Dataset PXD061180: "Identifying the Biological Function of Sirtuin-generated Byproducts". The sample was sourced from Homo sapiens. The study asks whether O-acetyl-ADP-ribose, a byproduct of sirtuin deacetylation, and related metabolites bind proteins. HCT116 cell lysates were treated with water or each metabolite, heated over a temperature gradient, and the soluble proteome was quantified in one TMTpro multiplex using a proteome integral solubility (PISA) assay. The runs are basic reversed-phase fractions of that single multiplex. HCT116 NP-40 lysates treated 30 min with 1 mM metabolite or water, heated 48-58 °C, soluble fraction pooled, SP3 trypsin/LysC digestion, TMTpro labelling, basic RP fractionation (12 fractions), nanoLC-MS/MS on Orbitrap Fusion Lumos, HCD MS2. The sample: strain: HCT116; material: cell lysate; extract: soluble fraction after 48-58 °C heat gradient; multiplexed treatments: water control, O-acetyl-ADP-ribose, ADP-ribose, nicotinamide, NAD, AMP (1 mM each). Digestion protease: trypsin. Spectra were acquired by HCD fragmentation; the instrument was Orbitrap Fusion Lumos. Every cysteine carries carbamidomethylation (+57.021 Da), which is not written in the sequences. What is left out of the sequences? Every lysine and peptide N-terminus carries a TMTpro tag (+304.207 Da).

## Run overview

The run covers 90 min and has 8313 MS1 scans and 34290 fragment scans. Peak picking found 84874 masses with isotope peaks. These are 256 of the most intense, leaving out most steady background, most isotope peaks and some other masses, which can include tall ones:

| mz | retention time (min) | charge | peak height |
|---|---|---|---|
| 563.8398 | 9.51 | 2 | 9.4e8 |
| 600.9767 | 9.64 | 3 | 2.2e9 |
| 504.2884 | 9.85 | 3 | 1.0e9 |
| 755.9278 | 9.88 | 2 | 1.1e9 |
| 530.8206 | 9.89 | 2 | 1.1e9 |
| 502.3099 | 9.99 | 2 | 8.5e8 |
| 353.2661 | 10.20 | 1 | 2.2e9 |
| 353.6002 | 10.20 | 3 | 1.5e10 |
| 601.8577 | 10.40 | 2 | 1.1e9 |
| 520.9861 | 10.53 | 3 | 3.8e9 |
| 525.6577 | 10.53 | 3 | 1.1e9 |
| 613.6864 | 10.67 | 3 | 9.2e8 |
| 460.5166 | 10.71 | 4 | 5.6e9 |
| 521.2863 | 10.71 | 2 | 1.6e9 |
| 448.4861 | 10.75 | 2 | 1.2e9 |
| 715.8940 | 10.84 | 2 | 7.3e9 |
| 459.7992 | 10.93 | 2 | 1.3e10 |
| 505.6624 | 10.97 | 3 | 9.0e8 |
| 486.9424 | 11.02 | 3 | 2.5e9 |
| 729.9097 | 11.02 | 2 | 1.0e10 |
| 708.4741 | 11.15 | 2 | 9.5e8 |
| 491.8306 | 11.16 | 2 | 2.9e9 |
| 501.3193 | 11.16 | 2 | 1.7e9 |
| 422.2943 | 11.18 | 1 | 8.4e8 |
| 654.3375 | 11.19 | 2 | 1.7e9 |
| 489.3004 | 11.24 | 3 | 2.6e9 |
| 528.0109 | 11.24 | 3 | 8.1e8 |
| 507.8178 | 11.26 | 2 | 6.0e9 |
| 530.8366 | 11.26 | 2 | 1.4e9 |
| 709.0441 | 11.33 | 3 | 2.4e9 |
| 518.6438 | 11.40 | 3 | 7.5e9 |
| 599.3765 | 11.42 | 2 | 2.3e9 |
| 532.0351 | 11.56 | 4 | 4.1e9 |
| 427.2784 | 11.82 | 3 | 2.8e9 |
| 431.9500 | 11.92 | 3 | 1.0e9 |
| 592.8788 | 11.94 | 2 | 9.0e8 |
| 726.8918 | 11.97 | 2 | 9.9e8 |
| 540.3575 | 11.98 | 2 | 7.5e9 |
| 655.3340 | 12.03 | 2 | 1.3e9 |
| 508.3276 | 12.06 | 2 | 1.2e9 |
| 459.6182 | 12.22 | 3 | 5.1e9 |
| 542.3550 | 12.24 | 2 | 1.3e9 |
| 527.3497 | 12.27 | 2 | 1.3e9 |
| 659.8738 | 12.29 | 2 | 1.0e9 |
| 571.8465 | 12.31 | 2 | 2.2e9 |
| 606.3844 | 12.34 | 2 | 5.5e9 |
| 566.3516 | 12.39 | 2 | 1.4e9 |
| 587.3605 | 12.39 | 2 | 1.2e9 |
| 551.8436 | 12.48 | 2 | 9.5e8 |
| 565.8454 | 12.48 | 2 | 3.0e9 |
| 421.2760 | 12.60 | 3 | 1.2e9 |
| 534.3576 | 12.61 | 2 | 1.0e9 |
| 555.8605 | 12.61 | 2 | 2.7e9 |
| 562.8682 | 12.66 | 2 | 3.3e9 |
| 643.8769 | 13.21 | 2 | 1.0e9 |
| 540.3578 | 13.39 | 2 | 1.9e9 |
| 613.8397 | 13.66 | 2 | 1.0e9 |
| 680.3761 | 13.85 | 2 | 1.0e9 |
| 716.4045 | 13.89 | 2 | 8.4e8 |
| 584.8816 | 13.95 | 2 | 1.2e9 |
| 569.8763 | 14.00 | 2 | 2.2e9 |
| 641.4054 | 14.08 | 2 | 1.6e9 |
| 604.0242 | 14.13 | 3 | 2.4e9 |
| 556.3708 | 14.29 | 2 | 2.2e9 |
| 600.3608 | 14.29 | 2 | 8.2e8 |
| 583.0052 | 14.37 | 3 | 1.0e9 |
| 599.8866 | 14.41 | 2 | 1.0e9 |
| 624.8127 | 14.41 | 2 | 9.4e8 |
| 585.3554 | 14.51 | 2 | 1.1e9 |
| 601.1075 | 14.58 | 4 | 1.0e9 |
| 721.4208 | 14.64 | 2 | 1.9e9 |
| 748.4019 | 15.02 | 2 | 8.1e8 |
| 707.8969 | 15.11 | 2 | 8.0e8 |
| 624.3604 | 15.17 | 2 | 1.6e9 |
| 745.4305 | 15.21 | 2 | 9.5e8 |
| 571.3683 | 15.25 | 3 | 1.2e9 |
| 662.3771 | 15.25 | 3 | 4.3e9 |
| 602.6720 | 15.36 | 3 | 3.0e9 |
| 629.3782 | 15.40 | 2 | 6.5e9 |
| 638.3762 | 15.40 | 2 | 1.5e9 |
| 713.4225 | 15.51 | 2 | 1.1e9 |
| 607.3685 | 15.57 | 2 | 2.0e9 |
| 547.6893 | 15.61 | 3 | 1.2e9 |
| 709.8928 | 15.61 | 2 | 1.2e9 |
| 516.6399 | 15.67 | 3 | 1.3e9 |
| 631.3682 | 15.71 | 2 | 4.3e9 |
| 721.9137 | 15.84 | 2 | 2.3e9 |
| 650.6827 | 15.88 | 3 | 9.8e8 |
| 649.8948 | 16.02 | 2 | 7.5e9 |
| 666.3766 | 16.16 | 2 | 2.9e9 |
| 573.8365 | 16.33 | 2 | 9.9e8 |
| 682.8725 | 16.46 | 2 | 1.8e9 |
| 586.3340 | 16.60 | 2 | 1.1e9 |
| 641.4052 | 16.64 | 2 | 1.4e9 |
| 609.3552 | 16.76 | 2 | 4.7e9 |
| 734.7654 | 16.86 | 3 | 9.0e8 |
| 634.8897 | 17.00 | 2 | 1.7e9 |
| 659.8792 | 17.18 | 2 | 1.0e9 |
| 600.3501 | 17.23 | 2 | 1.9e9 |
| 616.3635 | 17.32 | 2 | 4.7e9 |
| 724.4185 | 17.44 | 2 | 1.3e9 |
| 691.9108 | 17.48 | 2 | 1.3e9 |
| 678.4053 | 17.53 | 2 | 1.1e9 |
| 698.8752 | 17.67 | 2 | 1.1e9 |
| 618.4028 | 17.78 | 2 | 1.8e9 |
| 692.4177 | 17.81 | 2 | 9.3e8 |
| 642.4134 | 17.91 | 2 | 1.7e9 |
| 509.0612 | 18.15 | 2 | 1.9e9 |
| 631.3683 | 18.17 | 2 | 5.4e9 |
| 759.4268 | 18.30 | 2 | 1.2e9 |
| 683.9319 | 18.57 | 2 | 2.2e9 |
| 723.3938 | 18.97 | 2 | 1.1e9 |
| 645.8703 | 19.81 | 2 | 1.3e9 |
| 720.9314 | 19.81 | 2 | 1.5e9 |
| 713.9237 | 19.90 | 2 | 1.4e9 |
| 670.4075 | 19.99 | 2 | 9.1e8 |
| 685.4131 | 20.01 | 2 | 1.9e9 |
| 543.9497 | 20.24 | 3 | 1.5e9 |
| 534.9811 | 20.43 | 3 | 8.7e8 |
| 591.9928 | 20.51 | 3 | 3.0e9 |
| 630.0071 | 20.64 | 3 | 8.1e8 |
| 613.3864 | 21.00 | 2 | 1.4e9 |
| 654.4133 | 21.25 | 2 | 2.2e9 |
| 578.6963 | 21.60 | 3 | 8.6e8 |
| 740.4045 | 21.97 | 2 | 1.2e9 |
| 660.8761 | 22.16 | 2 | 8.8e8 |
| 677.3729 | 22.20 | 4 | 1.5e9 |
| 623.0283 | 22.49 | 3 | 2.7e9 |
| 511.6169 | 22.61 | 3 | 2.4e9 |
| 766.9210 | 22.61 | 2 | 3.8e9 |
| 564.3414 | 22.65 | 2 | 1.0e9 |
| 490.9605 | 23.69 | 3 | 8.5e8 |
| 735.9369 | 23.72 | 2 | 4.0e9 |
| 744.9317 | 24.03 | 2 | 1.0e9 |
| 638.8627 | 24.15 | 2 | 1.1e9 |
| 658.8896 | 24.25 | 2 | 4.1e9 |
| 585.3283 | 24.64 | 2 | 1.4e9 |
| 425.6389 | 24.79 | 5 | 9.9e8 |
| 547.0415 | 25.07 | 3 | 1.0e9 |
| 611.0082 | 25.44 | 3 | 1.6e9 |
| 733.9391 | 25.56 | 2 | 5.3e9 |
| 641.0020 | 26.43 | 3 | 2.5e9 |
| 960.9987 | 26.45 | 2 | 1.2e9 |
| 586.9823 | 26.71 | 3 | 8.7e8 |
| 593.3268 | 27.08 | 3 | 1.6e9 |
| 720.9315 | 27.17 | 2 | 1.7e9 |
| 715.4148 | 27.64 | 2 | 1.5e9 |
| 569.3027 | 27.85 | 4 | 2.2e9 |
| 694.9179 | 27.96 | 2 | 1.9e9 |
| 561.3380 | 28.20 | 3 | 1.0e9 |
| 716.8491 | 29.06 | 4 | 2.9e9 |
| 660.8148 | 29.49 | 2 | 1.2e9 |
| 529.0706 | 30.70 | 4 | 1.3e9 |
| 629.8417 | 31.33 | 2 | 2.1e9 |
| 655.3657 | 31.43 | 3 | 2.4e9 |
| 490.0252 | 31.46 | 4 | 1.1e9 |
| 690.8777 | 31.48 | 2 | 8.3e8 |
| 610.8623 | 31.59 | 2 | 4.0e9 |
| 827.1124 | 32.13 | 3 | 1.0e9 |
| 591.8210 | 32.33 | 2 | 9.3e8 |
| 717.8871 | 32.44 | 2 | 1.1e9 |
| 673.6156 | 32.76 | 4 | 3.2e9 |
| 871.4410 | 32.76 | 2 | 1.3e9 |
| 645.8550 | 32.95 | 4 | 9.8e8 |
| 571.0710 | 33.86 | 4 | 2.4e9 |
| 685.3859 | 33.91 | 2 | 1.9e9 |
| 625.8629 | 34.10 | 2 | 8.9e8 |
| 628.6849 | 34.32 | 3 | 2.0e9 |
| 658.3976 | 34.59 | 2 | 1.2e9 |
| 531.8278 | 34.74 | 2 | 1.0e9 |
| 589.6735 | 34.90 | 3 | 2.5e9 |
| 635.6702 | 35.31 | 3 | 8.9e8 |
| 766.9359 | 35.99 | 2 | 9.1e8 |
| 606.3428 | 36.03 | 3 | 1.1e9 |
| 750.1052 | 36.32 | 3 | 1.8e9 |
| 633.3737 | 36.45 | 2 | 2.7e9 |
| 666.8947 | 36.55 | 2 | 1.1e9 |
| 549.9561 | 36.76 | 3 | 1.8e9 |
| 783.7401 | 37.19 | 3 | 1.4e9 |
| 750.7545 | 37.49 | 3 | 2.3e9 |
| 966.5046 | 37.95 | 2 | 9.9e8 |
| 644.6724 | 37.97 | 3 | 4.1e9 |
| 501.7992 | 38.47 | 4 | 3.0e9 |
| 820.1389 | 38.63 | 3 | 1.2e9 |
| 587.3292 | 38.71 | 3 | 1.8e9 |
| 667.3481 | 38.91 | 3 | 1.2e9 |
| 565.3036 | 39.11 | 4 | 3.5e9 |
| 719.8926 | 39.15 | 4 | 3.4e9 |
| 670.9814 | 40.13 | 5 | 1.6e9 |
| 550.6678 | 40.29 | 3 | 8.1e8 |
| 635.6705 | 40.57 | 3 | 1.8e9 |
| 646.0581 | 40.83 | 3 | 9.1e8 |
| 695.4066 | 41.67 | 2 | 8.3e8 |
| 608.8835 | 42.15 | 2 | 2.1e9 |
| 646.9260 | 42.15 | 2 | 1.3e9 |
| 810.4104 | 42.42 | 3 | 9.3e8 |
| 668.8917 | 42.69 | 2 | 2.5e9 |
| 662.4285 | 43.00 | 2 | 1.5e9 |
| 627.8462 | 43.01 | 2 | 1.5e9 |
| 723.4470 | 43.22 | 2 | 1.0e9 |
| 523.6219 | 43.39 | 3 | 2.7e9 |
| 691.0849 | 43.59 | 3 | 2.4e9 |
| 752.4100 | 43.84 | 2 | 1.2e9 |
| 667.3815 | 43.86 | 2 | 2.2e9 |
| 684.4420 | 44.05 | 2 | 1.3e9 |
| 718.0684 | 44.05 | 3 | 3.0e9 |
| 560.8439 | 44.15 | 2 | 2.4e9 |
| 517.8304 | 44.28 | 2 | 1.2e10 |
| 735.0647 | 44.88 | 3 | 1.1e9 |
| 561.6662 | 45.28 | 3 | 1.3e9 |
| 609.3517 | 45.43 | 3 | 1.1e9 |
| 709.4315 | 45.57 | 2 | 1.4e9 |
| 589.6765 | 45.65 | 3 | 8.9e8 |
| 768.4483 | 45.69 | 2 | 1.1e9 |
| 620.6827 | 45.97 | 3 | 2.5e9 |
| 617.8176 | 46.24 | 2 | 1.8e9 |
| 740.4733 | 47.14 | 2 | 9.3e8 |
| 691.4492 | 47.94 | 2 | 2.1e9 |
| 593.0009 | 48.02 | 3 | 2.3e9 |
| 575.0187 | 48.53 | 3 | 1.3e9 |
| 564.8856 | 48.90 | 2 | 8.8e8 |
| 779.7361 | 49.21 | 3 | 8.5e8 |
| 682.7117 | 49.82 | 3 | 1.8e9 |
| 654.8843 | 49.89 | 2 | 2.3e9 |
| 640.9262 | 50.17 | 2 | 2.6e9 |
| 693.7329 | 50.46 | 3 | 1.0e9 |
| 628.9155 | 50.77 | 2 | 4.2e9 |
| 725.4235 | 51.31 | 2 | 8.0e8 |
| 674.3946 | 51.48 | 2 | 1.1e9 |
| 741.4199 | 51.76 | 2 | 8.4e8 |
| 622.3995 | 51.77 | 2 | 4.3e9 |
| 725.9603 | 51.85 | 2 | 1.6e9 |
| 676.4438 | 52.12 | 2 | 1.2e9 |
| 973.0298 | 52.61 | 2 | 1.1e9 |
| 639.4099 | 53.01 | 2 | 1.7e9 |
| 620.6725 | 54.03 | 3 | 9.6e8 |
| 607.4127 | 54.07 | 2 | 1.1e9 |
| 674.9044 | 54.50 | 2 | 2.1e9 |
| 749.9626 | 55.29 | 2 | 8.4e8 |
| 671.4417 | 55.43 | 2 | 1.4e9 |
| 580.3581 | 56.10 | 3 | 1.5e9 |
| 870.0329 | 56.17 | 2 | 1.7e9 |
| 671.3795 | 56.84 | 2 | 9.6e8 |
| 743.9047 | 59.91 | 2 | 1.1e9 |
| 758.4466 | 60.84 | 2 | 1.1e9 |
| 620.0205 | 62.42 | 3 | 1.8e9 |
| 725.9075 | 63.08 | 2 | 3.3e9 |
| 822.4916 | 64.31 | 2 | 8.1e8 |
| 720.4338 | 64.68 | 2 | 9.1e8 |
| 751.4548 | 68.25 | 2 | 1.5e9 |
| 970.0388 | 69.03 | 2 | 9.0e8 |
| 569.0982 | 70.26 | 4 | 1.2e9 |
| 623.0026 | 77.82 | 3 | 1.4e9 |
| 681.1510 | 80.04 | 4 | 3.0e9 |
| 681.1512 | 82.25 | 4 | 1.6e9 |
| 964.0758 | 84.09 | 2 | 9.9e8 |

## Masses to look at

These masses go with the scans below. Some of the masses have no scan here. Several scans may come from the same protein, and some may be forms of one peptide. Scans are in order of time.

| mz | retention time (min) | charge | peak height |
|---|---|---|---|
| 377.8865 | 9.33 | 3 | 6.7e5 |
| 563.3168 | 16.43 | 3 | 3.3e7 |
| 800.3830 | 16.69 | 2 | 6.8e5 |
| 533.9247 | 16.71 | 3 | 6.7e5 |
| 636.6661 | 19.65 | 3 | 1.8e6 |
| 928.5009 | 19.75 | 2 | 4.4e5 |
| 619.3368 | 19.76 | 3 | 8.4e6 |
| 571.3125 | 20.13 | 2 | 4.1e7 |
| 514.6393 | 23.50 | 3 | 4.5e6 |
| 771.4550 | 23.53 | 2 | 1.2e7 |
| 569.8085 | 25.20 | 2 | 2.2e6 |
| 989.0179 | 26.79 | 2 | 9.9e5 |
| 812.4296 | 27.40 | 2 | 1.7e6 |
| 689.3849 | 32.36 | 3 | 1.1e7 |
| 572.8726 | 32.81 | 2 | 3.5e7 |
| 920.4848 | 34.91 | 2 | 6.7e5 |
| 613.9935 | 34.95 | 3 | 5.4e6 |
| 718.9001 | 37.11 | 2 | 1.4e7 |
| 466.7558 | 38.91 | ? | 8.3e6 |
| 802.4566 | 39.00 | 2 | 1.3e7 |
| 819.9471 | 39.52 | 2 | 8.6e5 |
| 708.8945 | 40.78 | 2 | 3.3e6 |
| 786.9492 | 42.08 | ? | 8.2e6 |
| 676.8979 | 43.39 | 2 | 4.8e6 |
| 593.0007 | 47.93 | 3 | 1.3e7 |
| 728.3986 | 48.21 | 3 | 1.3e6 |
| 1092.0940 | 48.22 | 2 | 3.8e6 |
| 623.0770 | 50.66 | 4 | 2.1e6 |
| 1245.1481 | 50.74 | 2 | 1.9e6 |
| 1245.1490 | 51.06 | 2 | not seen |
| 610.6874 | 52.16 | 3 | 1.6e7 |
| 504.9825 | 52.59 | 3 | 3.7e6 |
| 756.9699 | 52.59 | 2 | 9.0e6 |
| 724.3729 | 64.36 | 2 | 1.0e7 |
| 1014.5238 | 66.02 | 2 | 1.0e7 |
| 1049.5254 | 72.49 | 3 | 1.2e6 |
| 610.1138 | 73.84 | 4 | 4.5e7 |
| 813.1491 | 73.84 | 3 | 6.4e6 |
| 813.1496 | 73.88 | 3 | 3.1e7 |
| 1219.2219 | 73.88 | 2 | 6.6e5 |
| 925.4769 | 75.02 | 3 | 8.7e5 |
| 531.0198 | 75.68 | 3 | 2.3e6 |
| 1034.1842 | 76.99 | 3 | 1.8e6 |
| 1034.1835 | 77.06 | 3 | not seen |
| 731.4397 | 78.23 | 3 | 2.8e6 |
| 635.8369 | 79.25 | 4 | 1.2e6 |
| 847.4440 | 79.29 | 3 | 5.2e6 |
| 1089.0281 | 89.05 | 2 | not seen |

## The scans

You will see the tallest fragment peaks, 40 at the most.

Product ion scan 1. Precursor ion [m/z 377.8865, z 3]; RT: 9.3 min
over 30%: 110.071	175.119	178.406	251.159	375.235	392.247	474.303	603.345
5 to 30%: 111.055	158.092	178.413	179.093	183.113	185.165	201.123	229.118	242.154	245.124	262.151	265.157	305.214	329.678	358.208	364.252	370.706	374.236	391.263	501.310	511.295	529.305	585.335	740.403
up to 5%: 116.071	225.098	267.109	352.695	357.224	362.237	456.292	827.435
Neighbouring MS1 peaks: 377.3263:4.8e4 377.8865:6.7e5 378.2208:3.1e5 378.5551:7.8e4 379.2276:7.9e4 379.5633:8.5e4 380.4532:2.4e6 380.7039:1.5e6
Suggested sequence: SHEVISR (secure, 99%)
Assignments: 110.071 (immonium H), 392.247 (b1+), 474.303 (y4+), 603.345 (y5+), 175.119 (y1+), 375.235 (y3+), 245.124 (y2-NH3+), 262.151 (y2+), 265.157 (b2++), 529.305 (b2+), 364.252 (a1+), 201.123 (int(IS)), 158.092 (y1-NH3+), 329.678 (b3++), 305.214 (intact tag), 585.335 (y5-H2O+), 501.310 (a2+), 229.118 (int(EV)), 358.208 (y3-NH3+), 740.403 (y6+), 511.295 (b2-H2O+), 183.113 (int(IS-H2O)), 370.706 (y6++), 357.224 (y3-H2O+), 267.109 (int(HE)), 456.292 (y4-H2O+)

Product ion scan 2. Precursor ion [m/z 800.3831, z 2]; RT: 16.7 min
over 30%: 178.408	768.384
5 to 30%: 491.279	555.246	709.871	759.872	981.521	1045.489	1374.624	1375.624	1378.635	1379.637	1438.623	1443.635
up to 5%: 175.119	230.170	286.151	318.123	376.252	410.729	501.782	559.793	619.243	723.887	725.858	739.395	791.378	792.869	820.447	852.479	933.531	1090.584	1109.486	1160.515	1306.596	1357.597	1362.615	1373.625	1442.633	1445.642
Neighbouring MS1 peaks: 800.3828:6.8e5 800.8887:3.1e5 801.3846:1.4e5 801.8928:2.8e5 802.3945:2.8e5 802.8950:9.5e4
Suggested sequence: ADTFLEHM[Oxidation]CR (probable, 90%)
Assignments: 768.384 (p-CH4SO++), 1045.489 (y8-CH4SO+), 981.521 (b6+), 491.279 (b2+), 555.246 (y8++), 1109.486 (y8+), 739.395 (b4+), 376.252 (b1+), 559.793 (b7++), 852.479 (b5+), 791.378 (p-H2O++), 1160.515 (y9-CH4SO+), 619.243 (y4+), 318.123 (y2-NH3+), 175.119 (y1+)

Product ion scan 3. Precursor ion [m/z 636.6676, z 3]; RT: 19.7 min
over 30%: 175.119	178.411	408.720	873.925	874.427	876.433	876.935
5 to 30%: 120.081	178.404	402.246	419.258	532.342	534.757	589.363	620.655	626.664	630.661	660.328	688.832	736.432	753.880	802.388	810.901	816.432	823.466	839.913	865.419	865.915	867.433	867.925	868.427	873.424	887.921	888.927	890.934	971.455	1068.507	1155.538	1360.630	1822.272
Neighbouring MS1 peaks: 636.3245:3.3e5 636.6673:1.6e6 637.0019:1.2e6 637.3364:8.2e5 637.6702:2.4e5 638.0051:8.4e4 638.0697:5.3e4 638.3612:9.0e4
Suggested sequence: NLGFSPGDREENIR (secure, 99%)
Assignments: 175.119 (y1+), 408.720 (y6++), 1068.507 (y9-NH3+), 589.363 (b3+), 810.901 (b12++), 120.081 (immonium F), 534.757 (y9-NH3++), 630.661 (p-H2O+++), 823.466 (b5+), 402.246 (y3+), 736.432 (b4+), 660.328 (y5+), 419.258 (b1+), 816.432 (y6+), 802.388 (b12-NH3++), 1155.538 (y10-NH3+), 753.880 (b11++), 532.342 (b2+), 971.455 (y8-NH3+), 688.832 (y12++)

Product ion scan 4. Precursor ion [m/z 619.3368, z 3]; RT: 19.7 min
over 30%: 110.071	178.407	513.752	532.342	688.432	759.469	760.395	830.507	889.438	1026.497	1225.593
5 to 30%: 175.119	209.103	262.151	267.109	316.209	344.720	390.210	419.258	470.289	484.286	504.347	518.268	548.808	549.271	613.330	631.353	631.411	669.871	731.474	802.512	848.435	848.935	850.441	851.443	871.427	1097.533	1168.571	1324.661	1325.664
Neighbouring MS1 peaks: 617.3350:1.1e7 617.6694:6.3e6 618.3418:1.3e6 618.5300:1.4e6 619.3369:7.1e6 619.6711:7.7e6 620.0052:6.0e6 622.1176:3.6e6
Suggested sequence: NLVGAAHEELQQSR (secure, 99%)
Assignments: 889.438 (y7+), 830.507 (b6+), 110.071 (immonium H), 532.342 (b2+), 760.395 (y6+), 759.469 (b5+), 1026.497 (y8+), 1225.593 (y11+), 688.432 (b4+), 513.752 (y8++), 631.353 (y5+), 613.330 (b9++), 419.258 (b1+), 631.411 (b3+), 1097.533 (y9+), 484.286 (b7++), 518.268 (y4+), 548.808 (b8++), 1325.664 (y12+ iso1), 175.119 (y1+), 1324.661 (y12+), 267.109 (int(HE)), 871.427 (y7-H2O+), 731.474 (a5+), 390.210 (y3+), 504.347 (a2+), 669.871 (b10++), 209.103 (int(AH)), 1168.571 (y10+), 802.512 (a6+), 262.151 (y2+), 549.271 (y9++)

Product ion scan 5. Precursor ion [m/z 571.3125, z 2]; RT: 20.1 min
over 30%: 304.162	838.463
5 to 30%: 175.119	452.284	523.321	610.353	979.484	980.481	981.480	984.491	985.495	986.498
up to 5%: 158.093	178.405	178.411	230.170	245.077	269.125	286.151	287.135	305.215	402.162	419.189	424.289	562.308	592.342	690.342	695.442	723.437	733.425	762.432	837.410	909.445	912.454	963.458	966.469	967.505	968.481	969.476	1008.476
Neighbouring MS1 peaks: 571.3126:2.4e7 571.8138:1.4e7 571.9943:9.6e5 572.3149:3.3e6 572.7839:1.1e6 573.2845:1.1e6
Suggested sequence: FASIDER (secure, 99%)
Assignments: 304.162 (y2+), 838.463 (b5+), 175.119 (y1+), 610.353 (b3+), 452.284 (b1+), 523.321 (b2+), 287.135 (y2-NH3+), 723.437 (b4+), 690.342 (y6+), 286.151 (y2-H2O+), 967.505 (b6+), 402.162 (y3-NH3+), 158.093 (y1-NH3+), 592.342 (b3-H2O+), 305.215 (intact tag), 424.289 (a1+), 562.308 (p-H2O++), 419.189 (y3+), 245.077 (int(DE)), 695.442 (a4+)

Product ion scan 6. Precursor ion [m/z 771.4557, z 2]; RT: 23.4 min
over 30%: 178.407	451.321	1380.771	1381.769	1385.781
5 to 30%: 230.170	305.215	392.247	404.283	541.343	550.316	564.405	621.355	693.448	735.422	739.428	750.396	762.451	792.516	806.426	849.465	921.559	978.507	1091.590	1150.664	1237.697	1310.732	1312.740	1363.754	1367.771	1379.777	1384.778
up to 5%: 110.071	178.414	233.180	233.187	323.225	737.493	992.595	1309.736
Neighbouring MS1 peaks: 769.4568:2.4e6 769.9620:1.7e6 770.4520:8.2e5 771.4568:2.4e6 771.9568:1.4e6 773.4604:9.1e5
Suggested sequence: SGTAEVELK (secure, 99%)
Assignments: 451.321 (y1+), 978.507 (b7+), 750.396 (b5+), 1091.590 (b8+), 849.465 (b6+), 693.448 (y3+), 564.405 (y2+), 305.215 (intact tag), 392.247 (b1+), 762.451 (p-H2O++), 792.516 (y4+), 1150.664 (y8+), 550.316 (b3+), 921.559 (y5+), 621.355 (b4+), 992.595 (y6+)

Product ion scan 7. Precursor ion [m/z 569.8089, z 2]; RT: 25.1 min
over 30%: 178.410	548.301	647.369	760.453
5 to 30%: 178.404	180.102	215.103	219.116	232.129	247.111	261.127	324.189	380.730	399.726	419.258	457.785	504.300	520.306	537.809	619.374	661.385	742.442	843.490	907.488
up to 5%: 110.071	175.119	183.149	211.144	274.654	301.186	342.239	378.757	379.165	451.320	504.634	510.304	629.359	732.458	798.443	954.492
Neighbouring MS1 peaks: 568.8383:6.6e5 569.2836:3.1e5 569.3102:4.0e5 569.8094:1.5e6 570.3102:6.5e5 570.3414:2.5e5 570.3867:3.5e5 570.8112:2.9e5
Suggested sequence: NEVLM[Oxidation]VN (secure, 98%)
Assignments: 647.369 (b3+), 760.453 (b4+), 548.301 (b2+), 907.488 (b5+), 232.129 (y2+), 537.809 (p-CH4SO++), 219.116 (int(M[Oxidation]V-CO)), 843.490 (b5-CH4SO+), 619.374 (a3+), 261.127 (int(LM[Oxidation])), 247.111 (int(M[Oxidation]V)), 419.258 (b1+), 215.103 (y2-NH3+), 520.306 (a2+), 742.442 (b4-H2O+), 379.165 (y3+), 732.458 (a4+), 629.359 (b3-H2O+)

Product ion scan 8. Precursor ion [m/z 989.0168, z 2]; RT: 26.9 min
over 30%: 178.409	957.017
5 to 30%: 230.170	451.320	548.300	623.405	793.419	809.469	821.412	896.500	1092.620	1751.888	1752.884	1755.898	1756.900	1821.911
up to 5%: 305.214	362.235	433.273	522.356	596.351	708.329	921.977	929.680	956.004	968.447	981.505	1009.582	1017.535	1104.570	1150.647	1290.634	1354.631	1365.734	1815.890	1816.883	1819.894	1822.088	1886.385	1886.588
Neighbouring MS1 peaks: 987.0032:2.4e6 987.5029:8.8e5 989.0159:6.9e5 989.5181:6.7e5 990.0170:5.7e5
Suggested sequence: GADCIM[Oxidation]LSGETAK (secure, 99%)
Assignments: 957.017 (p-CH4SO++), 548.300 (b3+), 896.500 (y6+), 451.320 (y1+), 1092.620 (y8-CH4SO+), 623.405 (y3+), 793.419 (a5+), 821.412 (b5+), 809.469 (y5+), 522.356 (y2+), 433.273 (b2+), 305.214 (intact tag), 708.329 (b4+), 1104.570 (b8-CH4SO+), 1009.582 (y7+), 968.447 (b6+), 1354.631 (b10+), 1290.634 (b10-CH4SO+), 1017.535 (b7-CH4SO+), 1365.734 (y10-CH4SO+), 362.235 (b1+)

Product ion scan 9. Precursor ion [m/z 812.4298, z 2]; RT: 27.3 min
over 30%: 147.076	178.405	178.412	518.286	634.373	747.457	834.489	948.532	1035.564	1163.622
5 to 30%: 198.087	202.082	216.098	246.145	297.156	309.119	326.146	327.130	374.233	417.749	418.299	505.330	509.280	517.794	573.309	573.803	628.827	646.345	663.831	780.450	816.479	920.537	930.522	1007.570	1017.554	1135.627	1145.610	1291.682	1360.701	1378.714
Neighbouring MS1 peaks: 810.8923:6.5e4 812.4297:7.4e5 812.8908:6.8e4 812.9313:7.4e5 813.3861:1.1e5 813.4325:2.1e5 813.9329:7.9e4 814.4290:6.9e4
Suggested sequence: LSELSNSQQSVQ (secure, 99%)
Assignments: 747.457 (b4+), 634.373 (b3+), 834.489 (b5+), 147.076 (y1+), 948.532 (b6+), 1163.622 (b8+), 1035.564 (b7+), 418.299 (b1+), 816.479 (b5-H2O+), 216.098 (int(SQ)), 246.145 (y2+), 1145.610 (b8-H2O+), 198.087 (int(SQ-H2O)), 930.522 (b6-H2O+), 1291.682 (b9+), 1017.554 (b7-H2O+), 1360.701 (b10-H2O+), 202.082 (int(SN)), 1135.627 (a8+), 1007.570 (a7+), 920.537 (a6+), 505.330 (b2+), 1378.714 (b10+)

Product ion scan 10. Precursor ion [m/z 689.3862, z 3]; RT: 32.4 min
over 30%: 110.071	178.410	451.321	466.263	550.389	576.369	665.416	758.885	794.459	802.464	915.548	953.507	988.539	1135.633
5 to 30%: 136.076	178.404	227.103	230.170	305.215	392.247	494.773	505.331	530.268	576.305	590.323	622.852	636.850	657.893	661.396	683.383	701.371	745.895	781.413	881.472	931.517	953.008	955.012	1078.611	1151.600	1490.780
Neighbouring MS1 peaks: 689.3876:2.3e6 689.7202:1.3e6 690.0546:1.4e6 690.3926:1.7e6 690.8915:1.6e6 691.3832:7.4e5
Suggested sequence: SIAPEIYGHEDVK (secure, 99%)
Assignments: 802.464 (b5+), 576.369 (b3+), 794.459 (y4+), 665.416 (y3+), 451.321 (y1+), 1135.633 (b8+), 915.548 (b6+), 110.071 (immonium H), 550.389 (y2+), 466.263 (y5++), 758.885 (b11++), 988.539 (y6+), 505.331 (b2+), 745.895 (y10++), 1078.611 (b7+), 1151.600 (y7+), 136.076 (immonium Y), 636.850 (b9++), 494.773 (y6++), 576.305 (y7++), 701.371 (b10++), 683.383 (p-H2O+++), 931.517 (y5+), 227.103 (int(PE)), 392.247 (b1+), 1490.780 (y10+), 305.215 (intact tag), 781.413 (y11++)

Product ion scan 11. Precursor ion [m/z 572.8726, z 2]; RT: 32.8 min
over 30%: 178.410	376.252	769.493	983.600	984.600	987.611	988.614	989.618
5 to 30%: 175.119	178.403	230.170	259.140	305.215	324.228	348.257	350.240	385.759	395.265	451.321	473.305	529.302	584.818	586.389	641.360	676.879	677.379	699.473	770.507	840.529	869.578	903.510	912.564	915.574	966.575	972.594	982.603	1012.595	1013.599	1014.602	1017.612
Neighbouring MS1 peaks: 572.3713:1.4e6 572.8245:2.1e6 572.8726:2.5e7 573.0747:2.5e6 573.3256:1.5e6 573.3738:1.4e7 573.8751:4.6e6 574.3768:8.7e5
Suggested sequence: APIIAVTR (secure, 99%)
Assignments: 769.493 (y7+), 376.252 (b1+), 586.389 (b3+), 770.507 (b5+), 175.119 (y1+), 699.473 (b4+), 259.140 (y2-NH3+), 348.257 (a1+), 305.215 (intact tag), 473.305 (b2+), 395.265 (int(PIIA)), 869.578 (b6+), 324.228 (int(PII))

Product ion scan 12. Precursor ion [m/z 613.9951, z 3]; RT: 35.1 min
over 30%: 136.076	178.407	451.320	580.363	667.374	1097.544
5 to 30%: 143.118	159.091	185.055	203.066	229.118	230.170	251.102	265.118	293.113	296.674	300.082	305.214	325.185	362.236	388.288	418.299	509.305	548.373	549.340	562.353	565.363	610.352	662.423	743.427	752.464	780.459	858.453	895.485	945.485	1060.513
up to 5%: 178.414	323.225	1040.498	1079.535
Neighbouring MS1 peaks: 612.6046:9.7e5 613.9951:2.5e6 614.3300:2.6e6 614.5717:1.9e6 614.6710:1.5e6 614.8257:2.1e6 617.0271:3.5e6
Suggested sequence: GFTGIDSDYEK (secure, 99%)
Assignments: 667.374 (b4+), 451.320 (y1+), 580.363 (y2+), 136.076 (immonium Y), 1097.544 (b8+), 743.427 (y3+), 610.352 (b3+), 780.459 (b5+), 509.305 (b2+), 895.485 (b6+), 562.353 (y2-H2O+), 305.214 (intact tag), 362.236 (b1+), 752.464 (a5+), 293.113 (int(YE)), 858.453 (y4+), 203.066 (int(DS)), 265.118 (int(YE-CO)), 945.485 (y5+), 229.118 (int(ID)), 1060.513 (y6+), 185.055 (int(DS-H2O)), 1079.535 (b8-H2O+)

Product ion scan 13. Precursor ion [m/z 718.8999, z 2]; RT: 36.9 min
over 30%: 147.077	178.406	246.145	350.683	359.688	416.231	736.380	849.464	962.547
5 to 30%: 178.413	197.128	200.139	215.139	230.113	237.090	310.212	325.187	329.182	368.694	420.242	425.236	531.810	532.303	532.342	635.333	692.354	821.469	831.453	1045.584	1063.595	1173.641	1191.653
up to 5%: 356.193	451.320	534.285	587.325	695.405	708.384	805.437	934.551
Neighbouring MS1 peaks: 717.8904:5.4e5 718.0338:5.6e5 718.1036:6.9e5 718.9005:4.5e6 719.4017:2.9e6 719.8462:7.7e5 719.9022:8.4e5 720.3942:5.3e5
Suggested sequence: DNTTLLTQVQ (secure, 99%)
Assignments: 849.464 (b5+), 736.380 (b4+), 962.547 (b6+), 147.077 (y1+), 246.145 (y2+), 230.113 (int(TQ)), 1045.584 (b7-H2O+), 635.333 (b3+), 831.453 (b5-H2O+), 1063.595 (b7+), 821.469 (a5+), 420.242 (b1+), 1191.653 (b8+), 215.139 (int(TL)), 329.182 (int(TQV)), 197.128 (int(TL-H2O)), 1173.641 (b8-H2O+), 534.285 (b2+), 356.193 (y3-H2O+), 934.551 (a6+), 708.384 (a4+)

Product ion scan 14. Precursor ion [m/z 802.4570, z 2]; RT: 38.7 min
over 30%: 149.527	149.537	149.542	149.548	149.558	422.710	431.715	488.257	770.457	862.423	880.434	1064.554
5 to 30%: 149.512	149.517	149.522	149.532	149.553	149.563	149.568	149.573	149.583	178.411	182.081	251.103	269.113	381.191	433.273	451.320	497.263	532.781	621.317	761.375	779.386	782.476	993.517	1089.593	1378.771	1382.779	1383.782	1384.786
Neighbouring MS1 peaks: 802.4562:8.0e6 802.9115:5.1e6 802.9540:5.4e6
Suggested sequence: QM[Oxidation]LESMIK (uncertain, 40%)
Assignments: 770.457 (p-CH4SO++), 451.320 (y1+), 433.273 (b1+), 782.476 (y4+), 1089.593 (b7-CH4SO+)

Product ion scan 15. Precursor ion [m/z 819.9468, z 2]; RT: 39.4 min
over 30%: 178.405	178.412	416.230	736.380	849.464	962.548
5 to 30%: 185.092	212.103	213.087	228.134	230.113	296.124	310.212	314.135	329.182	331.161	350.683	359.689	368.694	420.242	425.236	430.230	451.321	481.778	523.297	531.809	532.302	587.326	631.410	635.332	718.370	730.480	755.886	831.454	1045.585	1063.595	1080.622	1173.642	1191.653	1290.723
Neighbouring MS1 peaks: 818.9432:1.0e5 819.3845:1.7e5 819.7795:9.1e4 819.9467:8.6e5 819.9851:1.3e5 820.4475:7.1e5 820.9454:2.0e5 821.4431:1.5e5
Compared with scan 13, this peptide measures about 202.09 Da heavier. Shared peaks include scan 13's b1+, b3+, b4+, b5+, b6+, b7+ and b8+.
Suggested sequence: DNTTLLTQVQTT (secure, 99%)
Assignments: 849.464 (b5+), 962.548 (b6+), 736.380 (b4+), 718.370 (b4-H2O+), 230.113 (int(TQ)), 1045.585 (b7-H2O+), 1191.653 (b8+), 1063.595 (b7+), 331.161 (y3-H2O+), 635.332 (b3+), 831.454 (b5-H2O+), 228.134 (int(QV)), 329.182 (int(TQV)), 212.103 (int(TQ-H2O)), 1173.642 (b8-H2O+), 420.242 (b1+), 1290.723 (b9+), 430.230 (y4-H2O+)

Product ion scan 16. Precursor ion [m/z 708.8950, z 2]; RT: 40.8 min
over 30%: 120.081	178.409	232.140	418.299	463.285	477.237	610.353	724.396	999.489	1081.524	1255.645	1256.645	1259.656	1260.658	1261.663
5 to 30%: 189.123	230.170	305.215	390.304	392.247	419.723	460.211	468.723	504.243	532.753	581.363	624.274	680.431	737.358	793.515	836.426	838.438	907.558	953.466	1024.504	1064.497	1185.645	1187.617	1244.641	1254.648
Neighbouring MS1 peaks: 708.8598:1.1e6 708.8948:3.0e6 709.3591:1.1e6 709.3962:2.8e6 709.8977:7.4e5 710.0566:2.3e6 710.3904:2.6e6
Suggested sequence: IYVIGGYDGR (secure, 99%)
Assignments: 232.140 (y2+), 999.489 (y9+), 418.299 (b1+), 680.431 (b3+), 581.363 (b2+), 793.515 (b4+), 1185.645 (b8+), 390.304 (a1+), 305.215 (intact tag), 624.274 (y6+), 737.358 (y7+), 836.426 (y8+), 907.558 (b6+)

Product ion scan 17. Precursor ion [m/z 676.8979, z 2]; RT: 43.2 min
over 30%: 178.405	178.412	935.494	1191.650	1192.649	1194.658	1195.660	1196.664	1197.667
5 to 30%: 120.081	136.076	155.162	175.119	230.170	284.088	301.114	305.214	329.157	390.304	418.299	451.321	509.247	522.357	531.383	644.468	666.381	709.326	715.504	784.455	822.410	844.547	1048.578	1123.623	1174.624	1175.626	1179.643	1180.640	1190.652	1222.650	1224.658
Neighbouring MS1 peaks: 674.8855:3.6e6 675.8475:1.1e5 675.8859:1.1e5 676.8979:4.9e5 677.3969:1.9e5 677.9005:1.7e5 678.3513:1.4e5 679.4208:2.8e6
Suggested sequence: LLLAEYNGR (secure, 99%)
Assignments: 935.494 (y8+), 418.299 (b1+), 509.247 (y4+), 844.547 (b5+), 531.383 (b2+), 644.468 (b3+), 822.410 (y7+), 715.504 (b4+), 136.076 (immonium Y), 709.326 (y6+), 175.119 (y1+), 390.304 (a1+), 305.214 (intact tag), 329.157 (y3-NH3+)

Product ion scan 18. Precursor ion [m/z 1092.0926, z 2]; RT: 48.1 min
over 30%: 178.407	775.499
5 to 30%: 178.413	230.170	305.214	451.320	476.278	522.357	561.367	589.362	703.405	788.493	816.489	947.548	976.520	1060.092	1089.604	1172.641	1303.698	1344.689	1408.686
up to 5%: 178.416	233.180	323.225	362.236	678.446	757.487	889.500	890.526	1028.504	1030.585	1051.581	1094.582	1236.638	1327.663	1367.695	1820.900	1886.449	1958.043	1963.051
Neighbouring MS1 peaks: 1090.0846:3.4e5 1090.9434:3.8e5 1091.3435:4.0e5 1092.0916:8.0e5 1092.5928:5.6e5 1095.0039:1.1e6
Suggested sequence: GNINICLM[Oxidation]GDPGVAK (secure, 99%)
Assignments: 775.499 (y5+), 1344.689 (b10-CH4SO+), 1060.092 (p-CH4SO++), 451.320 (y1+), 703.405 (b4+), 816.489 (b5+), 1408.686 (b10+), 522.357 (y2+), 976.520 (b6+), 589.362 (b3+), 476.278 (b2+), 1089.604 (b7+), 947.548 (y7+), 561.367 (a3+), 1172.641 (b8-CH4SO+), 1303.698 (y10-CH4SO+), 305.214 (intact tag), 788.493 (a5+), 1030.585 (y8-CH4SO+), 362.236 (b1+), 1236.638 (b8+), 890.526 (y6+), 1094.582 (y8+), 1367.695 (y10+), 678.446 (y4+)

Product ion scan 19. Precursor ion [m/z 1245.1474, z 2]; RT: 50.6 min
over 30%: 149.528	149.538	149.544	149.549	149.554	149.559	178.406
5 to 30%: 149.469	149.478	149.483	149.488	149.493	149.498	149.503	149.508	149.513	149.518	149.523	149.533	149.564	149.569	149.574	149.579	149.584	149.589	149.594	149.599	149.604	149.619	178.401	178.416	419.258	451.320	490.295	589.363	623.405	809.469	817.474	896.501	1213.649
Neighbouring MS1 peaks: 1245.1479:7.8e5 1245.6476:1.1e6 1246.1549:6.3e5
Against scan 8, this peptide measures about 512.26 Da heavier. Recurring here: scan 8's y1+, y3+, y5+ and y6+.
Suggested sequence: NAVLDGADCIM[Oxidation]LSGETAK (probable, 90%)
Assignments: 589.363 (b3+), 817.474 (b5+), 451.320 (y1+), 490.295 (b2+), 623.405 (y3+), 896.501 (y6+), 419.258 (b1+), 809.469 (y5+)

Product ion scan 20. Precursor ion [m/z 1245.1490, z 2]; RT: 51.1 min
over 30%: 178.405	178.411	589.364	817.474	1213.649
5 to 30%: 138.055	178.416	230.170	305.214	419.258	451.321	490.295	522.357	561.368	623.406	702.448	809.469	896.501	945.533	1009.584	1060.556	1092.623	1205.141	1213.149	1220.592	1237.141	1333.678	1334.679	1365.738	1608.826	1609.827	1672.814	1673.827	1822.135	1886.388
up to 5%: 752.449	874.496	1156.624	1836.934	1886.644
Same precursor as scan 19 and at about the same time. The peaks in common include that scan's b1+, b2+, b3+, b5+, y1+, y3+, y5+ and y6+.
Suggested sequence: NAVLDGADCIM[Oxidation]LSGETAK (secure, 99%)
Assignments: 817.474 (b5+), 589.364 (b3+), 490.295 (b2+), 809.469 (y5+), 451.321 (y1+), 419.258 (b1+), 896.501 (y6+), 522.357 (y2+), 702.448 (b4+), 1213.149 (p-CH4SO++), 623.406 (y3+), 1092.623 (y8-CH4SO+), 1060.556 (b8+), 1009.584 (y7+), 1609.827 (y13-CH4SO+ iso1), 305.214 (intact tag), 945.533 (b7+), 1673.827 (y13+ iso1), 1608.826 (y13-CH4SO+), 1334.679 (b10+ iso1), 1672.814 (y13+), 561.368 (a3+), 1220.592 (b9+), 1333.678 (b10+), 1365.738 (y10-CH4SO+), 1836.934 (y15-CH4SO+), 874.496 (b6+), 752.449 (y4+), 1156.624 (y8+)

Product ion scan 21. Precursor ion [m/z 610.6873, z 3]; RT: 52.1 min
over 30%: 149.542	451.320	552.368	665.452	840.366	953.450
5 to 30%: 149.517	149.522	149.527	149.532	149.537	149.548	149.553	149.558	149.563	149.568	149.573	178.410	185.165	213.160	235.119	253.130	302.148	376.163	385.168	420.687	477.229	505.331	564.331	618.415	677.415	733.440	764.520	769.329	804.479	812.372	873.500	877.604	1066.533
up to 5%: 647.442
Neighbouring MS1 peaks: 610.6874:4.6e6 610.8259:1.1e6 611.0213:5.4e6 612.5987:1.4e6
Suggested sequence: CCSGAIIVLTK (secure, 99%)
Assignments: 840.366 (b5+), 953.450 (b6+), 552.368 (y2+), 451.320 (y1+), 665.452 (y3+), 769.329 (b4+), 764.520 (y4+), 1066.533 (b7+), 185.165 (int(IV-CO)), 812.372 (a5+), 213.160 (int(IV)), 877.604 (y5+), 647.442 (y3-H2O+)

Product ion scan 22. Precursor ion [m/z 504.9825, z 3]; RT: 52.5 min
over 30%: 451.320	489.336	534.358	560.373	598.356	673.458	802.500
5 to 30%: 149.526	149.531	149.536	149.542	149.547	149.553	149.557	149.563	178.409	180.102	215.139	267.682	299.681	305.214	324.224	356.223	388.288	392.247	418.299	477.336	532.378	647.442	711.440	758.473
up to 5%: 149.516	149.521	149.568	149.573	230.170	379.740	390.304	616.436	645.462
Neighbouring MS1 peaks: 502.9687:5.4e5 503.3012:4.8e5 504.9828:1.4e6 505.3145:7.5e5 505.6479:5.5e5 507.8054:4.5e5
Suggested sequence: LAAIEIM[Oxidation]K (secure, 98%)
Assignments: 560.373 (b3+), 802.500 (b5+), 451.320 (y1+), 673.458 (b4+), 534.358 (y2-CH4SO+), 489.336 (b2+), 598.356 (y2+), 267.682 (y2-CH4SO++), 418.299 (b1+), 647.442 (y3-CH4SO+), 305.214 (intact tag), 299.681 (y2++), 711.440 (y3+), 324.224 (y3-CH4SO++), 532.378 (a3+), 356.223 (y3++), 390.304 (a1+), 645.462 (a4+)

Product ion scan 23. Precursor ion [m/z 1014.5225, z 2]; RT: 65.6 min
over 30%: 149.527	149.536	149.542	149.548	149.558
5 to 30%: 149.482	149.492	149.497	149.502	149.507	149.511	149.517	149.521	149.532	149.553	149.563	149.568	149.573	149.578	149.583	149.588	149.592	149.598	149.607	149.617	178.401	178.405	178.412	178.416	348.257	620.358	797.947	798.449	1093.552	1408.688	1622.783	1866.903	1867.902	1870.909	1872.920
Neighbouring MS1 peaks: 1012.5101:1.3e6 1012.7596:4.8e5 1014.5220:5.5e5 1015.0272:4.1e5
Suggested sequence: TVDEACLLLAEYNGR (uncertain, 60%)
Assignments: 1408.688 (y12+), 620.358 (b3+), 1093.552 (b7+), 1622.783 (y14+)

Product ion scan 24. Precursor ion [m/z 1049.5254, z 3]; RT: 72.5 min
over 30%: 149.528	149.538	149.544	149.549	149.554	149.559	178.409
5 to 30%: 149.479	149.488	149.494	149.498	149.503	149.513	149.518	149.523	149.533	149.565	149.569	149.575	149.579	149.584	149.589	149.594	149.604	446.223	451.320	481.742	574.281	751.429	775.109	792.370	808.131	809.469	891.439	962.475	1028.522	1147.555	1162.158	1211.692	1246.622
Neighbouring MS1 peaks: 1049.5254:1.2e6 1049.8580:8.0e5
Suggested sequence: AEGS[Formyl]DVANAVLDGADCIM[Oxidation]LSGETAK (outside chance, 35%)
Assignments: 809.469 (y5+), 792.370 (b5+), 962.475 (b7+), 1147.555 (b9+), 1246.622 (b10+), 451.320 (y1+), 891.439 (b6+)

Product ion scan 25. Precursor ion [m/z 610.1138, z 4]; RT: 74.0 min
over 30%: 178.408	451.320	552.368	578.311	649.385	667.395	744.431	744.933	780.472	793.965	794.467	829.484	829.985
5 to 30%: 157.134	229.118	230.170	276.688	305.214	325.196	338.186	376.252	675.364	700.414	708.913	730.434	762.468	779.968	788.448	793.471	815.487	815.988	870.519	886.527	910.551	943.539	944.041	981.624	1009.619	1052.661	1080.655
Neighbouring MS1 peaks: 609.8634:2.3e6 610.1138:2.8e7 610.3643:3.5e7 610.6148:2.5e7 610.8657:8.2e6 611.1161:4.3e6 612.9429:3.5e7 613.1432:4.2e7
Suggested sequence: ASDPILYRPVAVALDTK (secure, 99%)
Assignments: 829.985 (b13++ iso1), 744.933 (b11++ iso1), 794.467 (b12++ iso1), 744.431 (b11++), 829.484 (b13++), 793.965 (b12++), 578.311 (b3+), 451.320 (y1+), 667.395 (y3+), 552.368 (y2+), 649.385 (y3-H2O+), 780.472 (y4+), 325.196 (y3-H2O++), 944.041 (b15++ iso1), 788.448 (b5+), 675.364 (b4+), 762.468 (y4-H2O+), 708.913 (b10++), 276.688 (y2++), 305.214 (intact tag), 229.118 (int(LD)), 943.539 (b15++), 376.252 (b1+)

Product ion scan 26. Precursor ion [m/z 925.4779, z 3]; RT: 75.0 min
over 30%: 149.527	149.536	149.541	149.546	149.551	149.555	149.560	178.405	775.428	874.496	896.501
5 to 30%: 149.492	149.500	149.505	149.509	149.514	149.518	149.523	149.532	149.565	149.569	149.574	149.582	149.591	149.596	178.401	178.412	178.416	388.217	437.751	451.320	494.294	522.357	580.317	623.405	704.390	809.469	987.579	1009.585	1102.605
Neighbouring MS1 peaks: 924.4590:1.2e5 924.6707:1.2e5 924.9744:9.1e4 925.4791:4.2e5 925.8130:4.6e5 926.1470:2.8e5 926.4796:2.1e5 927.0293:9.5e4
Against scan 20, this peptide measures about 285.13 Da heavier. Shared peaks include scan 20's y1+, y2+, y3+, y5+, y6+ and y7+. Shifted by that mass: that scan's b1+ to 704.390 (b4+ here), b2+ to 775.428 (b5+ here), b3+ to 874.496 (b6+ here), b4+ to 987.579 (b7+ here), b5+ to 1102.605 (b8+ here).
Suggested sequence: DVANAVLDGADCIM[Oxidation]LSGETAK (secure, 99%)
Assignments: 874.496 (b6+), 775.428 (b5+), 896.501 (y6+), 809.469 (y5+), 451.320 (y1+), 623.405 (y3+), 987.579 (b7+), 522.357 (y2+), 1102.605 (b8+), 1009.585 (y7+), 704.390 (b4+)

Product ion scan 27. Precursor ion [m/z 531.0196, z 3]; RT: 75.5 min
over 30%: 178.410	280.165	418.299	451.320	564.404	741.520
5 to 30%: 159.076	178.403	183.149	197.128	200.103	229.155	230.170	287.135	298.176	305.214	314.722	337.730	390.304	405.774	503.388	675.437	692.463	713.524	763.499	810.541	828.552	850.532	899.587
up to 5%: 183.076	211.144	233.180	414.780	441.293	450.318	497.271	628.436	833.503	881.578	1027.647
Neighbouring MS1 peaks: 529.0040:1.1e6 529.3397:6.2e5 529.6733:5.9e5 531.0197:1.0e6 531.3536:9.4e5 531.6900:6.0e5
Suggested sequence: IIPISAQLK (secure, 99%)
Assignments: 451.320 (y1+), 564.404 (y2+), 418.299 (b1+), 741.520 (b4+), 280.165 (int(PIS-H2O)), 810.541 (b5-H2O+), 675.437 (y3-NH3+), 692.463 (y3+), 159.076 (int(SA)), 828.552 (b5+), 183.149 (int(IP-CO)), 298.176 (int(PIS)), 850.532 (y5+), 200.103 (int(AQ)), 390.304 (a1+), 713.524 (a4+), 899.587 (b6+), 287.135 (int(SAQ)), 305.214 (intact tag), 763.499 (y4+), 503.388 (a2+), 833.503 (y5-NH3+), 628.436 (b3+), 1027.647 (b7+), 211.144 (int(IP)), 881.578 (b6-H2O+), 497.271 (int(PISAQ))

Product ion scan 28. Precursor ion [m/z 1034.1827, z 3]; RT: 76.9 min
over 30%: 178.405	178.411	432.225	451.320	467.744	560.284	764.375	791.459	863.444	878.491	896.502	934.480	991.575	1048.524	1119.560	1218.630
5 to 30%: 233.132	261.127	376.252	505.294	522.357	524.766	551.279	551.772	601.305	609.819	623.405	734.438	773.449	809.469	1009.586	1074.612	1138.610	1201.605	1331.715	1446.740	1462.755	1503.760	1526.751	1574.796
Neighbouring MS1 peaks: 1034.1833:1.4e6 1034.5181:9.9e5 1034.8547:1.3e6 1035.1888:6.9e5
Suggested sequence: not identified

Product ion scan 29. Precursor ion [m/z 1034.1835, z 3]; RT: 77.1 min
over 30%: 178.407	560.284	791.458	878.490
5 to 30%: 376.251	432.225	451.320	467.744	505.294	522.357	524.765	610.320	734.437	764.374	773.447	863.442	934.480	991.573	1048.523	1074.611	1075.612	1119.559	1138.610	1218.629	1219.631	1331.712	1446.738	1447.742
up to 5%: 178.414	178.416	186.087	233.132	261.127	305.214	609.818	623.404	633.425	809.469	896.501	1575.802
Suggested sequence: none found

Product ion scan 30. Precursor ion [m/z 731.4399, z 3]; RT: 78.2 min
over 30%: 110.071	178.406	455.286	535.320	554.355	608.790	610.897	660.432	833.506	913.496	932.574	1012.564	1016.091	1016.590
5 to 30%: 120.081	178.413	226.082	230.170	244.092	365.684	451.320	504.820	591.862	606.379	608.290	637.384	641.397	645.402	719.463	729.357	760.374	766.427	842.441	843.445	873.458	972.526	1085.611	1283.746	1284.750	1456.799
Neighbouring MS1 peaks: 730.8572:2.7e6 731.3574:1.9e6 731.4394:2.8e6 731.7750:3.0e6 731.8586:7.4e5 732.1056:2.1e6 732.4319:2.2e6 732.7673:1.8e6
Suggested sequence: KGDVVIVLTGWRPGS (probable, 90%)
Assignments: 455.286 (b3++), 610.897 (b6++), 554.355 (b5++), 660.432 (b7++), 504.820 (b4++), 1284.750 (y12+ iso1), 1085.611 (y10+), 1283.746 (y12+), 760.374 (y7+), 873.458 (y8+), 972.526 (y9+)

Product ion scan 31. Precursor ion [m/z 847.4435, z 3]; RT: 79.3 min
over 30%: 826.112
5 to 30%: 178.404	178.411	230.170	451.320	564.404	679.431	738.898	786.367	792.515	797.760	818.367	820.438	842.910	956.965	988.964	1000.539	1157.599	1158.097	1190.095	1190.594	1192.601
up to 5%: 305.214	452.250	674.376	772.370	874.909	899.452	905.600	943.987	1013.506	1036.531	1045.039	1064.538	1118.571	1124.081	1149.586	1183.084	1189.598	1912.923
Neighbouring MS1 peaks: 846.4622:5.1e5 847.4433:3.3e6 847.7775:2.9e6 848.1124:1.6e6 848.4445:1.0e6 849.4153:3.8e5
Suggested sequence: M[Oxidation]QQQLDEYQELLDIK and a sodium ion in place of a proton (+21.982 Da), position not fixed by the fragments (probable, 90%)
Assignments: 826.112 (p-CH4SO+++), 564.404 (y2+), 451.320 (y1+), 679.431 (y3+), 738.898 (y9++), 792.515 (y4+), 1000.539 (b6-CH4SO+), 1045.039 (y14++), 1064.538 (b6+), 905.600 (y5+), 305.214 (intact tag), 452.250 (b1+), 1036.531 (y14-NH3++), 1912.923 (b13-CH4SO+)

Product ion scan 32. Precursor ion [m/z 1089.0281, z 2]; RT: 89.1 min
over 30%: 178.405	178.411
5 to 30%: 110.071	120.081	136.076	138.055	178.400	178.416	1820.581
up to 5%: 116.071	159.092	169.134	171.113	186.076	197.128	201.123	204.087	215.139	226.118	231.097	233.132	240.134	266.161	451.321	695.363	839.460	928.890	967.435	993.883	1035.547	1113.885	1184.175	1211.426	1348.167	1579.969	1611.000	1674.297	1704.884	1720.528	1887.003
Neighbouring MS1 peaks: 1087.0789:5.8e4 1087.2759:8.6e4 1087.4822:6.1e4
Suggested sequence: unidentified

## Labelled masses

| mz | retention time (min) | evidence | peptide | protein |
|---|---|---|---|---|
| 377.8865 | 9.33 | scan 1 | SHEVISR | EIF2S3 (or a close relative) |
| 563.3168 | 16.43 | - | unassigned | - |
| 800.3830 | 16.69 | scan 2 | ADTFLEHM[Oxidation]CR | PKM |
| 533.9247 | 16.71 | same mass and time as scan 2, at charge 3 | ADTFLEHM[Oxidation]CR | PKM |
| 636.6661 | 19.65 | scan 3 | NLGFSPGDREENIR | PAPSS2 |
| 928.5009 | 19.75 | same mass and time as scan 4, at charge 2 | NLVGAAHEELQQSR | LMNA |
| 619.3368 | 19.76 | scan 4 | NLVGAAHEELQQSR | LMNA |
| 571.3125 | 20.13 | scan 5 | FASIDER | DCTN2 |
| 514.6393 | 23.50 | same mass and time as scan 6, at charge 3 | SGTAEVELK | PKM |
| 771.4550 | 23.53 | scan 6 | SGTAEVELK | PKM |
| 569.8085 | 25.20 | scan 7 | NEVLM[Oxidation]VN | EIF2S3 (or a close relative) |
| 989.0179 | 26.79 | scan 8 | GADCIM[Oxidation]LSGETAK | PKM (or a close relative) |
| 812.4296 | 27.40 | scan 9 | LSELSNSQQSVQ | RPRD1B (or a close relative) |
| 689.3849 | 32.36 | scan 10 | SIAPEIYGHEDVK | MCM7 |
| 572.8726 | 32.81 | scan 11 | APIIAVTR | PKM |
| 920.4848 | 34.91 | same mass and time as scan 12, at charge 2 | GFTGIDSDYEK | PAPSS2 |
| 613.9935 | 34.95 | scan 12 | GFTGIDSDYEK | PAPSS2 |
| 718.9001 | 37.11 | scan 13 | DNTTLLTQVQ | DCTN2 |
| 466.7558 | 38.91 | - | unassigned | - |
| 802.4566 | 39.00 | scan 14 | QM[Oxidation]LESMIK (only a guess) | PKM, if the peptide is right |
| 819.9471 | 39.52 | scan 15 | DNTTLLTQVQTT | DCTN2 |
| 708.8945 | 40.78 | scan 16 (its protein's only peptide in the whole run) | IYVIGGYDGR | KLHL12 (rests on one peptide) |
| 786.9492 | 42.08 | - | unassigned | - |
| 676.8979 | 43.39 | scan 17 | LLLAEYNGR | RPRD1B |
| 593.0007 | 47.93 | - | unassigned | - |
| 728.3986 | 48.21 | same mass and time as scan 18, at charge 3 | GNINICLM[Oxidation]GDPGVAK | MCM7 |
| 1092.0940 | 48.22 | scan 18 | GNINICLM[Oxidation]GDPGVAK | MCM7 |
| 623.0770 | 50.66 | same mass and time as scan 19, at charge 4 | NAVLDGADCIM[Oxidation]LSGETAK | PKM (or a close relative) |
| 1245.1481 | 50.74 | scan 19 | NAVLDGADCIM[Oxidation]LSGETAK | PKM (or a close relative) |
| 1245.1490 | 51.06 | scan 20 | NAVLDGADCIM[Oxidation]LSGETAK | PKM (or a close relative) |
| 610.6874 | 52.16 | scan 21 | CCSGAIIVLTK | PKM |
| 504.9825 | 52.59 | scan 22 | LAAIEIM[Oxidation]K | EIF2S3 (or a close relative) |
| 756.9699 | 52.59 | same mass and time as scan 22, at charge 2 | LAAIEIM[Oxidation]K | EIF2S3 (or a close relative) |
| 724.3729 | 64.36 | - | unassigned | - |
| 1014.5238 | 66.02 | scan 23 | TVDEACLLLAEYNGR (uncertain) | RPRD1B, if the peptide is right |
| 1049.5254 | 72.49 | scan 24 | AEGS[Formyl]DVANAVLDGADCIM[Oxidation]LSGETAK (only a guess) | PKM, if the peptide is right |
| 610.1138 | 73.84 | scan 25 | ASDPILYRPVAVALDTK | PKM |
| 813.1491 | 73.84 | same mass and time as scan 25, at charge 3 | ASDPILYRPVAVALDTK | PKM |
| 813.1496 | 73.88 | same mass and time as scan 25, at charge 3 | ASDPILYRPVAVALDTK | PKM |
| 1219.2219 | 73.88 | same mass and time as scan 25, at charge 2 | ASDPILYRPVAVALDTK | PKM |
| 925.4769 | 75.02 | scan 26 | DVANAVLDGADCIM[Oxidation]LSGETAK | PKM (or a close relative) |
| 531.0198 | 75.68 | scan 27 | IIPISAQLK | EIF2S3 (or a close relative) |
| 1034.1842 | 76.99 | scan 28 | unassigned | - |
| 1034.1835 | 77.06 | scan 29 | unassigned | - |
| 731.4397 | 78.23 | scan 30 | KGDVVIVLTGWRPGS | PKM |
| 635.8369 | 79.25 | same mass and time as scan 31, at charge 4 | M[Oxidation]QQQLDEYQELLDIK with a sodium ion in place of a proton (+21.982 Da) (unlocalised) | LMNA |
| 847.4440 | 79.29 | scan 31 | M[Oxidation]QQQLDEYQELLDIK and a sodium ion in place of a proton (+21.982 Da), position not fixed by the fragments | LMNA |
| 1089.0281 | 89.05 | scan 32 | unassigned | - |

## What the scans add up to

- Scans 1, 7, 22 and 27: 4 peptides of Eukaryotic translation initiation factor 2 subunit 3 (EIF2S3, P41091). These scans cover residues 32-38, 174-181, 221-229 and 401-407 of its 472 residues. Each could also come from a close relative.
- Scans 2, 6, 8, 11, 19, 20, 21, 25, 26 and 30: 9 peptides of Pyruvate kinase PKM (PKM, P14618). These scans cover residues 23-32, 99-115, 127-135, 347-367, 423-433, 448-455 and 505-519 of its 531 residues. 3 of the peptides could also come from a close relative. Scans 14 and 24 may belong here too.
- Scans 3 and 12: 2 peptides of Bifunctional 3'-phosphoadenosine 5'-phosphosulfate synthase 2 (PAPSS2, O95340). These scans cover residues 88-101 and 174-184 of its 614 residues.
- Scans 4 and 31: 2 peptides of Prelamin-A/C (LMNA, P02545). These scans cover residues 283-296 and 352-366 of its 664 residues.
- Scans 5, 13 and 15: 3 peptides of Dynactin subunit 2 (DCTN2, Q13561). These scans cover residues 366-377 and 389-395 of its 401 residues.
- Scans 9 and 17: 2 peptides of Regulation of nuclear pre-mRNA domain-containing protein 1B (RPRD1B, Q9NQG5). These scans cover residues 13-24 and 235-243 of its 326 residues. 1 of the peptides could also come from a close relative. Scan 23 may belong here too.
- Scans 10 and 18: 2 peptides of DNA replication licensing factor MCM7 (MCM7, P33993). These scans cover residues 339-351 and 373-387 of its 719 residues.